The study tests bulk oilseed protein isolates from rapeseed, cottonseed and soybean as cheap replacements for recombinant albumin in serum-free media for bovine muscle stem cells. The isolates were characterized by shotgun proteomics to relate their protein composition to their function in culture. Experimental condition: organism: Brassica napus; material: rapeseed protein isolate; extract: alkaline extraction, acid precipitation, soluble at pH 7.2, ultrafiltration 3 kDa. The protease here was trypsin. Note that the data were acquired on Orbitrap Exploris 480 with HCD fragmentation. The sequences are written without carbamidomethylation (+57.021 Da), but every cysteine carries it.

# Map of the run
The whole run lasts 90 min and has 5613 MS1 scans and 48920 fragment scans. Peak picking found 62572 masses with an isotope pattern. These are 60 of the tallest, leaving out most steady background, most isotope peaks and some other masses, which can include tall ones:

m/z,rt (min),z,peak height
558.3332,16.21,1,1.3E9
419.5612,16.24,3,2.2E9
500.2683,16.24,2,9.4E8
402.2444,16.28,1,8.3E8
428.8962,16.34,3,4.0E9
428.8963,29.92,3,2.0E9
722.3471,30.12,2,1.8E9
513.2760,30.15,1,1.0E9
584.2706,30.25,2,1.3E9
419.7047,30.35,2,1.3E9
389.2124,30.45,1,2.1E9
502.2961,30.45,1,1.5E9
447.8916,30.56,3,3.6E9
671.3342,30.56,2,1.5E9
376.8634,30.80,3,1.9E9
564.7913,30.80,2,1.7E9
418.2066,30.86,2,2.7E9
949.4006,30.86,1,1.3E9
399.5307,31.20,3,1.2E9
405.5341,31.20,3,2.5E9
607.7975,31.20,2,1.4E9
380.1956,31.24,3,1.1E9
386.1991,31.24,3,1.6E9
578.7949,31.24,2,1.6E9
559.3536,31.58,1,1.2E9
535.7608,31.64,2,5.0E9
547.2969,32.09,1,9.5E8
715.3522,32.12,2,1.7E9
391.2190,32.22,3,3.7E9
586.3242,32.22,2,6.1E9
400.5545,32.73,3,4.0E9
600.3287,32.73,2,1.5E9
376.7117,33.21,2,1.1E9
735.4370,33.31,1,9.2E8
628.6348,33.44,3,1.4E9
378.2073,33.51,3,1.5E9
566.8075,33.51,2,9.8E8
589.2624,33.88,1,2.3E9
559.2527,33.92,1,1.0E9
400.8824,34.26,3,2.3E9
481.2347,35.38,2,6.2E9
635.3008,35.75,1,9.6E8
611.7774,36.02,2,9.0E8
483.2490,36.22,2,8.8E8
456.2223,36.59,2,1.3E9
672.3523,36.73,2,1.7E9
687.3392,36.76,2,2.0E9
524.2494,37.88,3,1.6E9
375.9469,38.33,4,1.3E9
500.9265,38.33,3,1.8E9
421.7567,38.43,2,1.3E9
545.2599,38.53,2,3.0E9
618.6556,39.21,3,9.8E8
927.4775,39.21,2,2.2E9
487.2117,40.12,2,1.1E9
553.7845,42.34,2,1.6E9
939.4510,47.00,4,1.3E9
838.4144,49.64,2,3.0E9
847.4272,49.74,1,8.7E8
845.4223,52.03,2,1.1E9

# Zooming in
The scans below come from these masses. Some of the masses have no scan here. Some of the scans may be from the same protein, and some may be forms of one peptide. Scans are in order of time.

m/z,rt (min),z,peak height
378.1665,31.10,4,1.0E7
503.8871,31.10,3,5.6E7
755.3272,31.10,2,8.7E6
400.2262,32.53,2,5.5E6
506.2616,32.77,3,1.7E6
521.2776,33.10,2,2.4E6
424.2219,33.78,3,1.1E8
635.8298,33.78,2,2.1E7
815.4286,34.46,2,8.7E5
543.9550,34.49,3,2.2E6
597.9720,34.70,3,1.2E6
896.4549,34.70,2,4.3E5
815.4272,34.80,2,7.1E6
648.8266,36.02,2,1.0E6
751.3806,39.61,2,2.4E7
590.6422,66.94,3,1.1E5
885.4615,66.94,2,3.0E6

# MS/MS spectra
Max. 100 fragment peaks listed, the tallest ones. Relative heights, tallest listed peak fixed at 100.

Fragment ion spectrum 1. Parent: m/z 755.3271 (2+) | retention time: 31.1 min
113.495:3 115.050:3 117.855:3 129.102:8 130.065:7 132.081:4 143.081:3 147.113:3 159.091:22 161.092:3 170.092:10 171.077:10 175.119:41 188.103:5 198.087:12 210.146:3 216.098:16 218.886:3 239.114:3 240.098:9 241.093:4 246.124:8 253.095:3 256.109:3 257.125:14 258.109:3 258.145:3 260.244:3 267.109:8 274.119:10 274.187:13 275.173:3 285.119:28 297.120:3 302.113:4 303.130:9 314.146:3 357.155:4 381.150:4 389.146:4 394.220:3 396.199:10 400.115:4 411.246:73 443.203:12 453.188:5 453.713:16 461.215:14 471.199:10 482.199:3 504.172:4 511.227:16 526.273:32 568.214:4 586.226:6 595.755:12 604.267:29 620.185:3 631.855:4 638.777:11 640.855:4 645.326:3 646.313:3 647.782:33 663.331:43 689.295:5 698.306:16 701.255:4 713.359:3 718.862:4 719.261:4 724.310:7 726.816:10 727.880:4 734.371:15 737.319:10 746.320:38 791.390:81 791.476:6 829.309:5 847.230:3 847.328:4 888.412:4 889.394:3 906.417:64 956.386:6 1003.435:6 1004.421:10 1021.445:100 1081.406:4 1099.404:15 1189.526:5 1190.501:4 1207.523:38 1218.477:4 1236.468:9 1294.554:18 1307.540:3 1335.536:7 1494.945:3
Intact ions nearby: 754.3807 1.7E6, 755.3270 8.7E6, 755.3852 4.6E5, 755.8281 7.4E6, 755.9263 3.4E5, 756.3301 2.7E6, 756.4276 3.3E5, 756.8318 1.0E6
Top candidate: GGTSWDDGAHDHVR, high, 99%
Peak labels:
1021.445 y9
791.390 y7
411.246 y3
906.417 y8
663.331 y5
175.119 y1
1207.523 y10
746.320 precursor-H2O++
647.782 y11++
526.273 y4
604.267 y10++
285.119 b4-H2O
159.091 imm W
1294.554 y11
453.713 y8++
216.098 b3
698.306 y12++
511.227 y9++
734.371 y6
1099.404 b11
274.187 y2
198.087 b3-H2O
595.755 y10-NH3++
638.777 y11-H2O++
471.199 b5-H2O
726.816 y13++
396.199 y7++
274.119 int(SW)
1004.421 y9-NH3
1236.468 b12
303.130 b4
246.124 int(SW-CO)
1335.536 b13
1003.435 y9-H2O
586.226 b6-H2O
829.309 b9-H2O
689.295 y12-H2O++
188.103 a3
381.150 int(DGAH)
888.412 y8-H2O
1190.501 y10-NH3
701.255 b7-H2O
504.172 int(SWDD)
1081.406 b11-H2O
847.328 b9
302.113 int(WD)
719.261 b7
389.146 int(SWD)
256.109 int(SW-H2O)
889.394 y8-NH3
645.326 y5-H2O
1307.540 a13
115.050 b2
394.220 y3-NH3
253.095 int(HD)

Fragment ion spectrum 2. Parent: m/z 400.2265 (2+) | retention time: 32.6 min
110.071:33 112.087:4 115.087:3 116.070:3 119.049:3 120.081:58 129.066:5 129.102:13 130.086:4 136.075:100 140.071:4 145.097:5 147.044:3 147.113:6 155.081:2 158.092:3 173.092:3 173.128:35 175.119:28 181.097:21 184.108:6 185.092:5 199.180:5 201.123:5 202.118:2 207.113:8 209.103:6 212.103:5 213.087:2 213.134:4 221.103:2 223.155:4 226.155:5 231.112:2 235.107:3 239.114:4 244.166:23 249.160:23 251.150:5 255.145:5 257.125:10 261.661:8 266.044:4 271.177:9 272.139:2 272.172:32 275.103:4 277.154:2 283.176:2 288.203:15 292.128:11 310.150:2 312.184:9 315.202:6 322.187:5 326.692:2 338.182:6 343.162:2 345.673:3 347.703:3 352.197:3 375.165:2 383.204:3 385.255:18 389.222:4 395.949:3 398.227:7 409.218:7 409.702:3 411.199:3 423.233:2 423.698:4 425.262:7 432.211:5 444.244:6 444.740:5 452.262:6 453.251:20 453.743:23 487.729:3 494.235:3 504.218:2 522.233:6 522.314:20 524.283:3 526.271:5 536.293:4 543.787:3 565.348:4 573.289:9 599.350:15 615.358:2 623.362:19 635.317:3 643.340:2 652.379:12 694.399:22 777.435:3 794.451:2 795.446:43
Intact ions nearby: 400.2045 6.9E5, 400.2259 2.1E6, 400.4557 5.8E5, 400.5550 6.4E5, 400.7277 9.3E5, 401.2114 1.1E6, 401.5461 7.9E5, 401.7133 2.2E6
Top candidate: FSIHAPK, high, 99%
Peak labels:
120.081 imm F
110.071 imm H
244.166 y2
129.102 y1-H2O
652.379 y6
207.113 a2
147.113 y1
452.262 y4
315.202 y3
226.155 y2-H2O
130.086 y1-NH3
565.348 y5
235.107 b2
326.692 y6++
283.176 y5++
Probably co-isolated: IYQTATHLPR/3 at m/z 400.55, with y1 175.119, y2 272.172, b2 277.154, y3 385.255, y4 522.314, y5 623.362, y6 694.399, y7 795.446

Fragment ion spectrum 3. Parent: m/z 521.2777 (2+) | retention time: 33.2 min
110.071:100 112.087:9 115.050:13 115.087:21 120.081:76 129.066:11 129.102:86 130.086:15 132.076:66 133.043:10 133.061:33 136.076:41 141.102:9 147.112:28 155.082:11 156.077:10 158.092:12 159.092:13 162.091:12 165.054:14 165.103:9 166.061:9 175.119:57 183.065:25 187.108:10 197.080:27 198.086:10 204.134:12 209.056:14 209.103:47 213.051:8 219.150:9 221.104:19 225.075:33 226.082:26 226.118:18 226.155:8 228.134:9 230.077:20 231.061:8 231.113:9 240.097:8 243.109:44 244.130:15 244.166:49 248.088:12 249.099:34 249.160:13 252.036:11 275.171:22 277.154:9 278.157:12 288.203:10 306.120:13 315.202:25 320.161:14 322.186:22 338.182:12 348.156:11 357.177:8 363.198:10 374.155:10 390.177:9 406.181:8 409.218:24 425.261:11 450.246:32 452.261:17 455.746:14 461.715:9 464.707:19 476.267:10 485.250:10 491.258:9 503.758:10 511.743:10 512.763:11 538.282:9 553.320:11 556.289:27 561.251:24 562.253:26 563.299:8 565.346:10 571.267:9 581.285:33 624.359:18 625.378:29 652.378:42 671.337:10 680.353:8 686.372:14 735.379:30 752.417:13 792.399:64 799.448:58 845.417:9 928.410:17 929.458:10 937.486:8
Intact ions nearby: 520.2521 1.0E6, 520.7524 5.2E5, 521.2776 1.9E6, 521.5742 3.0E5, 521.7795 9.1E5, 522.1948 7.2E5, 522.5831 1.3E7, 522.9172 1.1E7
Against scan 2, the neutral mass is about 242.10 Da heavier. The peaks in common include that scan's y1, y2, y3, y4, y5 and y6.
Top candidate: NQFSIHAPK, high, 99%
Peak labels:
110.071 imm H
129.102 y1-H2O
120.081 imm F
799.448 y7
244.166 y2
243.109 b2
652.378 y6
147.112 y1
226.082 b2-NH3
315.202 y3
409.218 int(SIHA)
322.186 int(IHA)
452.261 y4
130.086 y1-NH3
455.746 y8-NH3++
338.182 int(SIH)
512.763 precursor-NH3++
565.346 y5
485.250 int(FSIH)
390.177 b3
226.155 y2-H2O

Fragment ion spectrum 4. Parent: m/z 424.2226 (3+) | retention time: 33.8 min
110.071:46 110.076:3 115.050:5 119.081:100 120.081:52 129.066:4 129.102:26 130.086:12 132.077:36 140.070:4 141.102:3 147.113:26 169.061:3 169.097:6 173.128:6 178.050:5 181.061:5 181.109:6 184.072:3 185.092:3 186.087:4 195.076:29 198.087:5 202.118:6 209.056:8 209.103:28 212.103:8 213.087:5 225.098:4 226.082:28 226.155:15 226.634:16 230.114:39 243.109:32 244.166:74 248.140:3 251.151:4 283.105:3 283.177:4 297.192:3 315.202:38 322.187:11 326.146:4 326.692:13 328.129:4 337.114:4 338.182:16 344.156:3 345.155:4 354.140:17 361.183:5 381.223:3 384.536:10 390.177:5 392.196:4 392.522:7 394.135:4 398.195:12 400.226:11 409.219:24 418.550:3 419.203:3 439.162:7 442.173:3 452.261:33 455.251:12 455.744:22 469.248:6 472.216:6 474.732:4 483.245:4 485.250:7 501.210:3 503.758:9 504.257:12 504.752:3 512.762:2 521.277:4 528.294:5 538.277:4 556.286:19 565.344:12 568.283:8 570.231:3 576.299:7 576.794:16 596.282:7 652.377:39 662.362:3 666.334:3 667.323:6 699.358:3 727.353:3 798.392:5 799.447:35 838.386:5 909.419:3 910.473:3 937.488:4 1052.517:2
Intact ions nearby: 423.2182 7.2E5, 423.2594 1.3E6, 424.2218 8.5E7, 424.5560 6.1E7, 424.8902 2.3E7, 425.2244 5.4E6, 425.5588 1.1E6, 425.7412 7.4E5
Relative to scan 3, the neutral mass is about 229.11 Da heavier. Recurring here: that scan's y1, y2, y3, y4, y5, y6 and y7. Moved by the same mass: scan 3's b2 to 472.216 (b4 here).
Top candidate: TQNQFSIHAPK, high, 99%
Peak labels:
244.166 y2
120.081 imm F
110.071 imm H
652.377 y6
230.114 b2
315.202 y3
799.447 y7
452.261 y4
243.109 int(QN)
209.103 int(HA)
129.102 y1-H2O
147.113 y1
409.219 int(SIHA)
455.744 y8-NH3++
226.634 y4++
576.794 y10-NH3++
338.182 int(SIH)
226.155 y2-H2O
326.692 y6++
130.086 y1-NH3
565.344 y5
455.251 y8-H2O++
322.187 int(IHA)
400.226 y7++
212.103 b2-H2O
576.299 y10-H2O++
485.250 int(FSIH)
169.097 int(AP)
181.109 int(HA-CO)
202.118 a2
472.216 b4
390.177 int(NQF)
213.087 b2-NH3
521.277 y9++
251.151 int(IH)
283.177 y5++
326.146 b3-H2O
910.473 y8-NH3
297.192 y3-H2O
344.156 b3
418.550 precursor-NH3+++
141.102 int(AP-CO)
512.762 y9-NH3++

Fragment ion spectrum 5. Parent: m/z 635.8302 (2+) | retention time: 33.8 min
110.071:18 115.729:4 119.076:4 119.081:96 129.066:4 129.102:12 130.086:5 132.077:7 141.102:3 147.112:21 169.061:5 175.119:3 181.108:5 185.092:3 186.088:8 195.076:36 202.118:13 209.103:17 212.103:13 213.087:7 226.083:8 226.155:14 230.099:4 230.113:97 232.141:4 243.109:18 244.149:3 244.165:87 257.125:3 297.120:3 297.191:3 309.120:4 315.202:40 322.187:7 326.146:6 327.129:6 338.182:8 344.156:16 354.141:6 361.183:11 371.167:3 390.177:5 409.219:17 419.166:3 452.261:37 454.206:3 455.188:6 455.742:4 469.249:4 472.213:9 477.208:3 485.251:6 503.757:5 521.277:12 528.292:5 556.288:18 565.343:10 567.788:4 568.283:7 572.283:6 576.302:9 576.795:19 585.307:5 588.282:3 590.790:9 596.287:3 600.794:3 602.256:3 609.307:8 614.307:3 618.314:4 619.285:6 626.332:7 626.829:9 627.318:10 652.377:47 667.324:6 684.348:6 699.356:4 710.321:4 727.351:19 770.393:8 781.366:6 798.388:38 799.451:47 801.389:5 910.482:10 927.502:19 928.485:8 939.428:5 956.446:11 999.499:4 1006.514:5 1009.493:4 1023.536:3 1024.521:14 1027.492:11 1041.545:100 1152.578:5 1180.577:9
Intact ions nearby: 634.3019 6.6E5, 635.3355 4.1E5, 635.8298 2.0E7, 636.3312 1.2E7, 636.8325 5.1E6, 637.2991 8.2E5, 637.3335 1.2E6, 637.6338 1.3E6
Same neutral mass as scan 4, at another charge and at about the same time. The peaks in common include scan 4's y1, y2, y3, y4, y5, y6, y7 and y9++.
Top candidate: TQNQFSIHAPK, high, 99%
Peak labels:
1041.545 y9
230.113 b2
244.165 y2
799.451 y7
652.377 y6
315.202 y3
452.261 y4
147.112 y1
576.795 y10-NH3++
927.502 y8
110.071 imm H
243.109 int(QN)
209.103 int(HA)
409.219 int(SIHA)
344.156 b3
226.155 y2-H2O
1024.521 y9-NH3
202.118 a2
212.103 b2-H2O
129.102 y1-H2O
521.277 y9++
1027.492 b9
627.318 precursor-NH3++
565.343 y5
910.482 y8-NH3
472.213 b4
576.302 y10-H2O++
626.829 precursor-H2O++
338.182 int(SIH)
213.087 b2-NH3
322.187 int(IHA)
485.251 int(FSIH)
327.129 b3-NH3
326.146 b3-H2O
619.285 b5
455.188 b4-NH3
585.307 y10++
181.108 int(HA-CO)
390.177 int(NQF)
801.389 b7-H2O
130.086 y1-NH3
939.428 b8-NH3
1152.578 y10-NH3
1009.493 b9-H2O
999.499 a9
455.742 y8-NH3++
1023.536 y9-H2O
477.208 int(NQFS)
454.206 b4-H2O
297.191 y3-H2O
602.256 b5-NH3
371.167 int(QNQ)

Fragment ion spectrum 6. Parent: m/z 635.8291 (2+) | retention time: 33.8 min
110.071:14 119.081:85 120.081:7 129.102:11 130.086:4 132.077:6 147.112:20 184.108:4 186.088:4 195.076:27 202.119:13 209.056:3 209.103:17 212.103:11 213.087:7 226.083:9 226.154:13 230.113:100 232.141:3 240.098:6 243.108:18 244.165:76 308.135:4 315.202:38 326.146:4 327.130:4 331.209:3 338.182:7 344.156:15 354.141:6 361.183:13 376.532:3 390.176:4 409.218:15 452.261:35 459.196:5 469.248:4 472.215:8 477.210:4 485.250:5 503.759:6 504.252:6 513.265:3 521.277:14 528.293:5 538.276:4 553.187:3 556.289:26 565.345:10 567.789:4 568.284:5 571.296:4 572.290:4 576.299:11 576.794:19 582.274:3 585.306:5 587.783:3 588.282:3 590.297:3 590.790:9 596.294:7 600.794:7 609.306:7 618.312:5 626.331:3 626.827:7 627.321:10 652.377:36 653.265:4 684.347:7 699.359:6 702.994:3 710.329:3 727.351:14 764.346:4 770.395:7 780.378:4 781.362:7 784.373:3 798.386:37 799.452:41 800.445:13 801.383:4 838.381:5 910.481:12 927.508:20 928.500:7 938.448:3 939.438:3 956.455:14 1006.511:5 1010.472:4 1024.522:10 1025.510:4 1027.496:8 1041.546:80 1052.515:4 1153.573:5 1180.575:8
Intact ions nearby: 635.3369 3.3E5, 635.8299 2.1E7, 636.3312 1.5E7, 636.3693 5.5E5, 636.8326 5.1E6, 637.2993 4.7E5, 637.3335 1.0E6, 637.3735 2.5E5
Same precursor as scan 5 and at about the same time. Recurring here: that scan's y4, y5, y6, y7, y8, y9, y9++ and y10++.
Top candidate: TQNQFSIHAPK, high, 99%
Peak labels:
230.113 b2
1041.546 y9
244.165 y2
799.452 y7
315.202 y3
652.377 y6
452.261 y4
927.508 y8
147.112 y1
576.794 y10-NH3++
243.108 int(QN)
209.103 int(HA)
344.156 b3
409.218 int(SIHA)
110.071 imm H
521.277 y9++
956.455 b8
226.154 y2-H2O
202.119 a2
910.481 y8-NH3
129.102 y1-H2O
576.299 y10-H2O++
212.103 b2-H2O
565.345 y5
1024.522 y9-NH3
627.321 precursor-NH3++
472.215 b4
1027.496 b9
338.182 int(SIH)
626.827 precursor-H2O++
213.087 b2-NH3
120.081 imm F
485.250 int(FSIH)
585.306 y10++
327.130 b3-NH3
801.383 b7-H2O
1010.472 b9-NH3
326.146 b3-H2O
477.210 int(NQFS)
130.086 y1-NH3
390.176 int(NQF)
939.438 b8-NH3
938.448 b8-H2O

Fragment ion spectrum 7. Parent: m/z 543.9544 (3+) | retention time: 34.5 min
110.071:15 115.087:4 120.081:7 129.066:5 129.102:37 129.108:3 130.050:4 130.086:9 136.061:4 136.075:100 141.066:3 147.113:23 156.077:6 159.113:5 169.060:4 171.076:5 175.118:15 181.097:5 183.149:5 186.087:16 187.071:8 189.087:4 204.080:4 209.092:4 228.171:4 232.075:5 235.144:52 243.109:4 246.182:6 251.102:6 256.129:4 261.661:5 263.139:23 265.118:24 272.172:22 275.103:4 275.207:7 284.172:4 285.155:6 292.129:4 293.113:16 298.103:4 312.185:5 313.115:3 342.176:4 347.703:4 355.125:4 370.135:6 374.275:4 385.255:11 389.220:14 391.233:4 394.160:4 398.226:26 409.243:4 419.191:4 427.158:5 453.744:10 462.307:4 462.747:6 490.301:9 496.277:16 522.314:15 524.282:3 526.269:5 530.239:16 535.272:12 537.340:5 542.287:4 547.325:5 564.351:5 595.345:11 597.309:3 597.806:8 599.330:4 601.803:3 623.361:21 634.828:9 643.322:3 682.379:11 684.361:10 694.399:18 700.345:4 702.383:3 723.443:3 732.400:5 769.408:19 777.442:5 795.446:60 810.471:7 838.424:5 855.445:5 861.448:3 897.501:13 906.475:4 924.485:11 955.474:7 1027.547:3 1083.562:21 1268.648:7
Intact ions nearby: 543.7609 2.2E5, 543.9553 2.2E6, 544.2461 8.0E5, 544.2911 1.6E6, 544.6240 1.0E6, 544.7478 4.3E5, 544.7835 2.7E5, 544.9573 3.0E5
Top candidate: KVYVGQGESSVSYVK, high, 99%
Peak labels:
136.075 imm Y
129.102 y1-H2O
147.113 y1
769.408 y7
496.277 y4
682.379 y6
595.345 y5
490.301 b4
130.086 y1-NH3
955.474 y9
246.182 y2
285.155 int(VGQ)
732.400 b7
547.325 b5
462.307 a4
409.243 y3
243.109 int(GQG)
228.171 b2
391.233 b3
342.176 int(VGQG)
861.448 b8

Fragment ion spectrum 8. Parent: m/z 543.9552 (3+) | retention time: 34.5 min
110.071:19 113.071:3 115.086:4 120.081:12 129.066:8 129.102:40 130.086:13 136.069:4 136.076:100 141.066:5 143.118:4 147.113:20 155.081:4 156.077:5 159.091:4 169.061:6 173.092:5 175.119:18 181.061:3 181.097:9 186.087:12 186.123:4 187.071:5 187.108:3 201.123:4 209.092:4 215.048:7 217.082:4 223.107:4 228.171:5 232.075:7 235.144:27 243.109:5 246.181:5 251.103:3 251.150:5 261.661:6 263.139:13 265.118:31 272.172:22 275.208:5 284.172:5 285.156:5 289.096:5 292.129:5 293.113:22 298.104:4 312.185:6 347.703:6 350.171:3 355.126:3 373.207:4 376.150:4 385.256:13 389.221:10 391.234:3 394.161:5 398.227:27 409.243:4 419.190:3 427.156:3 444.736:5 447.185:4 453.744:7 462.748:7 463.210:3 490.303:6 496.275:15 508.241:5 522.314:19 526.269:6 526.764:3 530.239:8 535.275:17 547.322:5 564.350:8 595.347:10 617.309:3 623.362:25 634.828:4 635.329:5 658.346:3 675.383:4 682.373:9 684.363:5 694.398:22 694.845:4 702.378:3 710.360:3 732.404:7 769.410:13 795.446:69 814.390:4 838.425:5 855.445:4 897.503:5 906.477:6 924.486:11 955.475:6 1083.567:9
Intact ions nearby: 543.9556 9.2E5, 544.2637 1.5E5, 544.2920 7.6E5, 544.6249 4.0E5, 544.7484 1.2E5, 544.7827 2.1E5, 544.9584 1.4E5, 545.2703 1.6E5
The same precursor as scan 7 and at about the same time. Shared peaks include scan 7's y1, y2, y3, y4, y5, y6, y7 and y9.
Top candidate: KVYVGQGESSVSYVK, high, 99%
Peak labels:
136.076 imm Y
129.102 y1-H2O
147.113 y1
496.275 y4
769.410 y7
130.086 y1-NH3
595.347 y5
682.373 y6
732.404 b7
955.475 y9
490.303 b4
228.171 b2
285.156 int(VGQ)
547.322 b5
243.109 int(GQG)
246.181 y2
409.243 y3
675.383 b6
350.171 int(VSY)
391.234 b3

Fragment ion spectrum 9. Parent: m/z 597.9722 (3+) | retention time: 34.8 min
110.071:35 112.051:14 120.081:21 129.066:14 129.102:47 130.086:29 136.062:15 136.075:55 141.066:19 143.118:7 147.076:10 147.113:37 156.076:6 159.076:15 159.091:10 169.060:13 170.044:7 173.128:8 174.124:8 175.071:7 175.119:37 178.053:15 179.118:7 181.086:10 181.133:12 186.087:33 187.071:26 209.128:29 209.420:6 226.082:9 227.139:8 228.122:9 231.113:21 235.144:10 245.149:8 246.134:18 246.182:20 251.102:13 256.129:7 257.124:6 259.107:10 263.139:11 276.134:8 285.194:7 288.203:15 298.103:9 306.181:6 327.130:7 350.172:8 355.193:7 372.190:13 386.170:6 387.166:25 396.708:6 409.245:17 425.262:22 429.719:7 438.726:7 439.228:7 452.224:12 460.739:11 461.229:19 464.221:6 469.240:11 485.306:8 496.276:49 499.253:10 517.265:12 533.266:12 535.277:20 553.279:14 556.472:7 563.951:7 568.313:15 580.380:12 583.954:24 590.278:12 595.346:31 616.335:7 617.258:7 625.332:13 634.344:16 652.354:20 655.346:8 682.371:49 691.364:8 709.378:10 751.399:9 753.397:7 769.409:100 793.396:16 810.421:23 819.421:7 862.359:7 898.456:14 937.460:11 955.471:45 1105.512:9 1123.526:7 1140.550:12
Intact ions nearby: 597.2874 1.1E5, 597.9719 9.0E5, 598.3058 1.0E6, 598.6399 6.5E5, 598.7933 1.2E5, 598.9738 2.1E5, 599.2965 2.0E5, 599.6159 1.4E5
Against scan 8, the neutral mass is about 162.05 Da heavier. The peaks in common include that scan's y1, y2, y3, y4, y5, y6, y7 and y9. Shifted by that mass: scan 8's b3 to 553.279, b4 to 652.354, b5 to 709.378.
Top candidate: K[Hex]VYVGQGESSVSYVK, fairly high, 85%
Peak labels:
769.409 y7
136.075 imm Y
496.276 y4
682.371 y6
129.102 y1-H2O
955.471 y9
147.113 y1
595.346 y5
130.086 y1-NH3
652.354 b4
246.182 y2
535.277 b3-H2O
409.245 y3
634.344 b4-H2O
898.456 y8
553.279 b3
533.266 y10-H2O++
590.278 b10-H2O++
1140.550 y11
937.460 y9-H2O
469.240 y9-H2O++
709.378 b5
751.399 y7-H2O
350.172 int(VSY)
691.364 b5-H2O
1123.526 y11-NH3
355.193 b5++
819.421 b6-H2O
439.228 b7-H2O++ iso1
438.726 b7-H2O++

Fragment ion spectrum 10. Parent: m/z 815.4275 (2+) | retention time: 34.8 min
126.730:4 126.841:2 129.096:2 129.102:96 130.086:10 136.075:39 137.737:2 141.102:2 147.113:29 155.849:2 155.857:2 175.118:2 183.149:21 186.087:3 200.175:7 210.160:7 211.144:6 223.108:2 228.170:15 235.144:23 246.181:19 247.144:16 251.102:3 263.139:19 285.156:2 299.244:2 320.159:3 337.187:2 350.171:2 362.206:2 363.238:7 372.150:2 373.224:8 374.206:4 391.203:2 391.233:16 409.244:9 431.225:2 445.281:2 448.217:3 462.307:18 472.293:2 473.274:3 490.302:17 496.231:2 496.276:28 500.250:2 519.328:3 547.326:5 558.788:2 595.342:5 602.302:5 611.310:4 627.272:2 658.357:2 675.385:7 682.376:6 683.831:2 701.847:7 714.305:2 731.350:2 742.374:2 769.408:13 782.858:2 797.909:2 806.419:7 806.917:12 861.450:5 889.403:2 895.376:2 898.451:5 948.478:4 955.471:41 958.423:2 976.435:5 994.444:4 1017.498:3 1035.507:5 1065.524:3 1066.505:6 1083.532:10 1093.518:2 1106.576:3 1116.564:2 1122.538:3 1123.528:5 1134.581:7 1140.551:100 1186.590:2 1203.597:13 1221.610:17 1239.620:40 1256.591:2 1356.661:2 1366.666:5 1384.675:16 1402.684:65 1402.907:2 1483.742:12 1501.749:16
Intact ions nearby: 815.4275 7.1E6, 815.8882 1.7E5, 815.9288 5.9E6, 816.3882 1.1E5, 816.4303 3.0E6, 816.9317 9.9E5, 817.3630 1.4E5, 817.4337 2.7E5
Same neutral mass as scan 7, at another charge and at about the same time. Recurring here: that scan's y1, y2, y3, y4, y5, y6, y7 and y9.
Top candidate: KVYVGQGESSVSYVK, high, 99%
Peak labels:
1140.551 y11
129.102 y1-H2O
1402.684 y13
955.471 y9
1239.620 y12
136.075 imm Y
147.113 y1
496.276 y4
235.144 int(VY-CO)
263.139 int(VY)
246.181 y2
462.307 a4
1221.610 b12
490.302 b4
1384.675 b13
1501.749 y14
391.233 b3
228.170 b2
769.408 y7
1203.597 b12-H2O
806.917 precursor-NH3++
1483.742 b14
1083.532 y10
130.086 y1-NH3
409.244 y3
373.224 b3-H2O
210.160 b2-H2O
363.238 a3
1134.581 b11
675.385 b6
806.419 precursor-H2O++
701.847 y13++
200.175 a2
682.376 y6
1066.505 y10-NH3
211.144 b2-NH3
547.326 b5
898.451 y8
595.342 y5
602.302 b12-H2O++
1035.507 b10
1123.528 y11-NH3
1366.666 b13-H2O
861.450 b8
611.310 b12++
374.206 b3-NH3
948.478 b9
1017.498 b10-H2O
448.217 int(YVGQ)
1122.538 y11-H2O
251.102 int(SY)
1065.524 y10-H2O
320.159 int(YVG)
1106.576 a11
473.274 b4-NH3
186.087 int(GQ)
519.328 a5
285.156 int(VGQ)
558.788 b11-H2O++
431.225 b8++
683.831 b13-H2O++
1116.564 b11-H2O
362.206 int(VYV)
658.357 b6-NH3
742.374 b14++
223.108 int(SY-CO)
372.150 int(GQGE)
472.293 b4-H2O
350.171 int(VSY)

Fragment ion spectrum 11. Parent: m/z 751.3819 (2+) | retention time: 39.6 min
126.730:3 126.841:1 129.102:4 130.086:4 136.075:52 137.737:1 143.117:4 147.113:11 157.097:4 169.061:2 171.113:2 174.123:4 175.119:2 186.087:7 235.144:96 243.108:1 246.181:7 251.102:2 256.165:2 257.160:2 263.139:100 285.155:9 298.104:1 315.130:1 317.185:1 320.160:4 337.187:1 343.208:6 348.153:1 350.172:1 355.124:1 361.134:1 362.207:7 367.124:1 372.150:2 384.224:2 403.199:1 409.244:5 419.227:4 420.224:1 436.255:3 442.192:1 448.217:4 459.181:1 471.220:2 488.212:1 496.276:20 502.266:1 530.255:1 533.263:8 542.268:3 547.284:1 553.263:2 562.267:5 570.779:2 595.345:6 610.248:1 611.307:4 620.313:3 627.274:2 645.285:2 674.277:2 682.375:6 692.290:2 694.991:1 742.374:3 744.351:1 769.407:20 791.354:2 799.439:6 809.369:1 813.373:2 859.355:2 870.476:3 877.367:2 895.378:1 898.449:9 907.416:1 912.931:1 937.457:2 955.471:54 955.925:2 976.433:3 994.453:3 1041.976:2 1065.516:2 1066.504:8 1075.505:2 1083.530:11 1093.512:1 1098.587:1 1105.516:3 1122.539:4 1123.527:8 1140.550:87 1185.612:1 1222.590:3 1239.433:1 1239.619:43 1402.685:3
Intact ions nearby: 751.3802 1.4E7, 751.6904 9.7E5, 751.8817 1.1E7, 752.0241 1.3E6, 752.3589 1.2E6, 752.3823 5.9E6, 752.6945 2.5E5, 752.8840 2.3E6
Relative to scan 10, this peptide measures about 128.09 Da lighter. Recurring here: that scan's y6, y7, y8, y9, y10, y11, y12 and y13. Moved by the same mass: that scan's b3 to 263.139 (b2 here), b4 to 362.207 (b3 here), b5 to 419.227 (b4 here), b6 to 547.284 (b5 here), b10 to 907.416 (b9 here).
Top candidate: VYVGQGESSVSYVK, high, 99%
Peak labels:
263.139 b2
235.144 a2
1140.550 y11
955.471 y9
136.075 imm Y
1239.619 y12
769.407 y7
496.276 y4
1083.530 y10
147.113 y1
898.449 y8
285.155 int(VGQ)
1123.527 y11-NH3
533.263 y10-H2O++
1066.504 y10-NH3
362.207 b3
246.181 y2
186.087 int(GQ)
682.375 y6
595.345 y5
409.244 y3
562.267 y11-NH3++
129.102 y1-H2O
157.097 int(VG)
448.217 int(YVGQ)
611.307 y12-H2O++
1122.539 y11-H2O
320.160 int(YVG)
130.086 y1-NH3
419.227 b4
742.374 precursor-H2O++
1222.590 y12-NH3
542.268 y10++
620.313 y12++
1402.685 y13
1065.516 y10-H2O
937.457 y9-H2O
251.102 int(SY)
1075.505 b11-H2O
570.779 y11++
372.150 int(GQGE)
1093.512 b11
315.130 int(QGE)
547.284 b5
530.255 b5-NH3
350.172 int(VSY)
907.416 b9
361.134 int(GESS)
243.108 int(GQG)

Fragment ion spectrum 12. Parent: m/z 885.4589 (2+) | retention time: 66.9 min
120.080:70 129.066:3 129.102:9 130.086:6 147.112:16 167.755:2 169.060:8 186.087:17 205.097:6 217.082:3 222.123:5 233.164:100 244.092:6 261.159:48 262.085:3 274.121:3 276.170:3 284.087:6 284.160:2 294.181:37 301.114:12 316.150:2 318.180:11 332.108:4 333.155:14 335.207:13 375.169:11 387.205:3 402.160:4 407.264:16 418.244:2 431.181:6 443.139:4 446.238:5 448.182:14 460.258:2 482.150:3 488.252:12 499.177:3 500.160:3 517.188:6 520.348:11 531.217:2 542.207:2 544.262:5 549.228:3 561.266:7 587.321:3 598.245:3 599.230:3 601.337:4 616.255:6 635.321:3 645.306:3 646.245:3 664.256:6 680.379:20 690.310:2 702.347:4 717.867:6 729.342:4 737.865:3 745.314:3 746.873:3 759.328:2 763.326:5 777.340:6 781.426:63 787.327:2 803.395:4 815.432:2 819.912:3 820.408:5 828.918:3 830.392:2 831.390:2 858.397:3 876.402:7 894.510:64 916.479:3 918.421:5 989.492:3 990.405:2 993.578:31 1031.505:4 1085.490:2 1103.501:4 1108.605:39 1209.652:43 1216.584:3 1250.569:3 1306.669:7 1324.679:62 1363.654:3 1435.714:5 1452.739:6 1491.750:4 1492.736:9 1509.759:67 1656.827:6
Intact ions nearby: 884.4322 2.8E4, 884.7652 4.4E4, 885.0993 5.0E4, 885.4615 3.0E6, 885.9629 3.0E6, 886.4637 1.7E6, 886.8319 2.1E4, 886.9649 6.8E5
Top candidate: IFGQDTDVITCLIFK, high, 99%
Peak labels:
233.164 a2
120.080 imm F
1509.759 y13
894.510 y7
781.426 y6
1324.679 y11
261.159 b2
1209.652 y10
1108.605 y9
294.181 y2
993.578 y8
680.379 y5
186.087 int(GQ)
407.264 y3
147.112 y1
333.155 int(FGQ)
448.182 int(FGQD)
301.114 int(GQD)
488.252 int(ITCL)
318.180 b3
520.348 y4
375.169 int(ITC)
129.102 y1-H2O
1492.736 y13-NH3
561.266 b5
876.402 b8
1306.669 y11-H2O
205.097 int(FG)
1452.739 y12
717.867 y12-H2O++
244.092 int(QD)
777.340 b7
130.086 y1-NH3
1656.827 y14
446.238 b4
1435.714 y12-NH3
820.408 y14-NH3++
402.160 int(GQDT)
332.108 int(DTD)
1491.750 y13-H2O
217.082 int(DT)
746.873 y13-NH3++
819.912 y14-H2O++
1363.654 b12
276.170 y2-H2O
828.918 y14++
858.397 b8-H2O
387.205 int(CLI)
1250.569 b11
989.492 b9
262.085 int(TC)
274.121 int(CL)
418.244 a4
759.328 b7-H2O
316.150 int(TDV)

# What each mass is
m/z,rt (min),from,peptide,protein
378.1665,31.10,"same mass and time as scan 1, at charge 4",GGTSWDDGAHDHVR,Jacalin-type lectin domain-containing protein (A0ABQ8ENJ6)
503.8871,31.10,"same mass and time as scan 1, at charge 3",GGTSWDDGAHDHVR,Jacalin-type lectin domain-containing protein (A0ABQ8ENJ6)
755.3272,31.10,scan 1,GGTSWDDGAHDHVR,Jacalin-type lectin domain-containing protein (A0ABQ8ENJ6)
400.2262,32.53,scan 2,FSIHAPK,Jacalin-type lectin domain-containing protein (A0ABQ8ENJ6)
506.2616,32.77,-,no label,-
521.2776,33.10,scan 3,NQFSIHAPK,Jacalin-type lectin domain-containing protein (A0ABQ8ENJ6)
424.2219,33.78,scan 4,TQNQFSIHAPK,Jacalin-type lectin domain-containing protein (A0ABQ8ENJ6)
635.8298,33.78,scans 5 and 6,TQNQFSIHAPK,Jacalin-type lectin domain-containing protein (A0ABQ8ENJ6)
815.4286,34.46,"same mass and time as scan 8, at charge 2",KVYVGQGESSVSYVK,Jacalin-type lectin domain-containing protein (A0ABQ8ENJ6)
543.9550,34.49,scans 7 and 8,KVYVGQGESSVSYVK,Jacalin-type lectin domain-containing protein (A0ABQ8ENJ6)
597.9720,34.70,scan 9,K[Hex]VYVGQGESSVSYVK,Jacalin-type lectin domain-containing protein (A0ABQ8ENJ6)
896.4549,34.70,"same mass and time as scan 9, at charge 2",K[Hex]VYVGQGESSVSYVK,Jacalin-type lectin domain-containing protein (A0ABQ8ENJ6)
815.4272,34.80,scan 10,KVYVGQGESSVSYVK,Jacalin-type lectin domain-containing protein (A0ABQ8ENJ6)
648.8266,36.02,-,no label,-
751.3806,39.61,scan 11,VYVGQGESSVSYVK,Jacalin-type lectin domain-containing protein (A0ABQ8ENJ6)
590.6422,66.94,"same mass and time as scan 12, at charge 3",IFGQDTDVITCLIFK,Jacalin-type lectin domain-containing protein (A0ABQ8ENJ6)
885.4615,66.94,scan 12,IFGQDTDVITCLIFK,Jacalin-type lectin domain-containing protein (A0ABQ8ENJ6)

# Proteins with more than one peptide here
- Scans 1, 2, 3, 4, 5, 6, 7, 8, 9, 10, 11 and 12: 7 peptides of Jacalin-type lectin domain-containing protein (HID58_002894, A0ABQ8ENJ6). These scans cover residues 96-106, 158-186 and 229-243 of its 460 residues.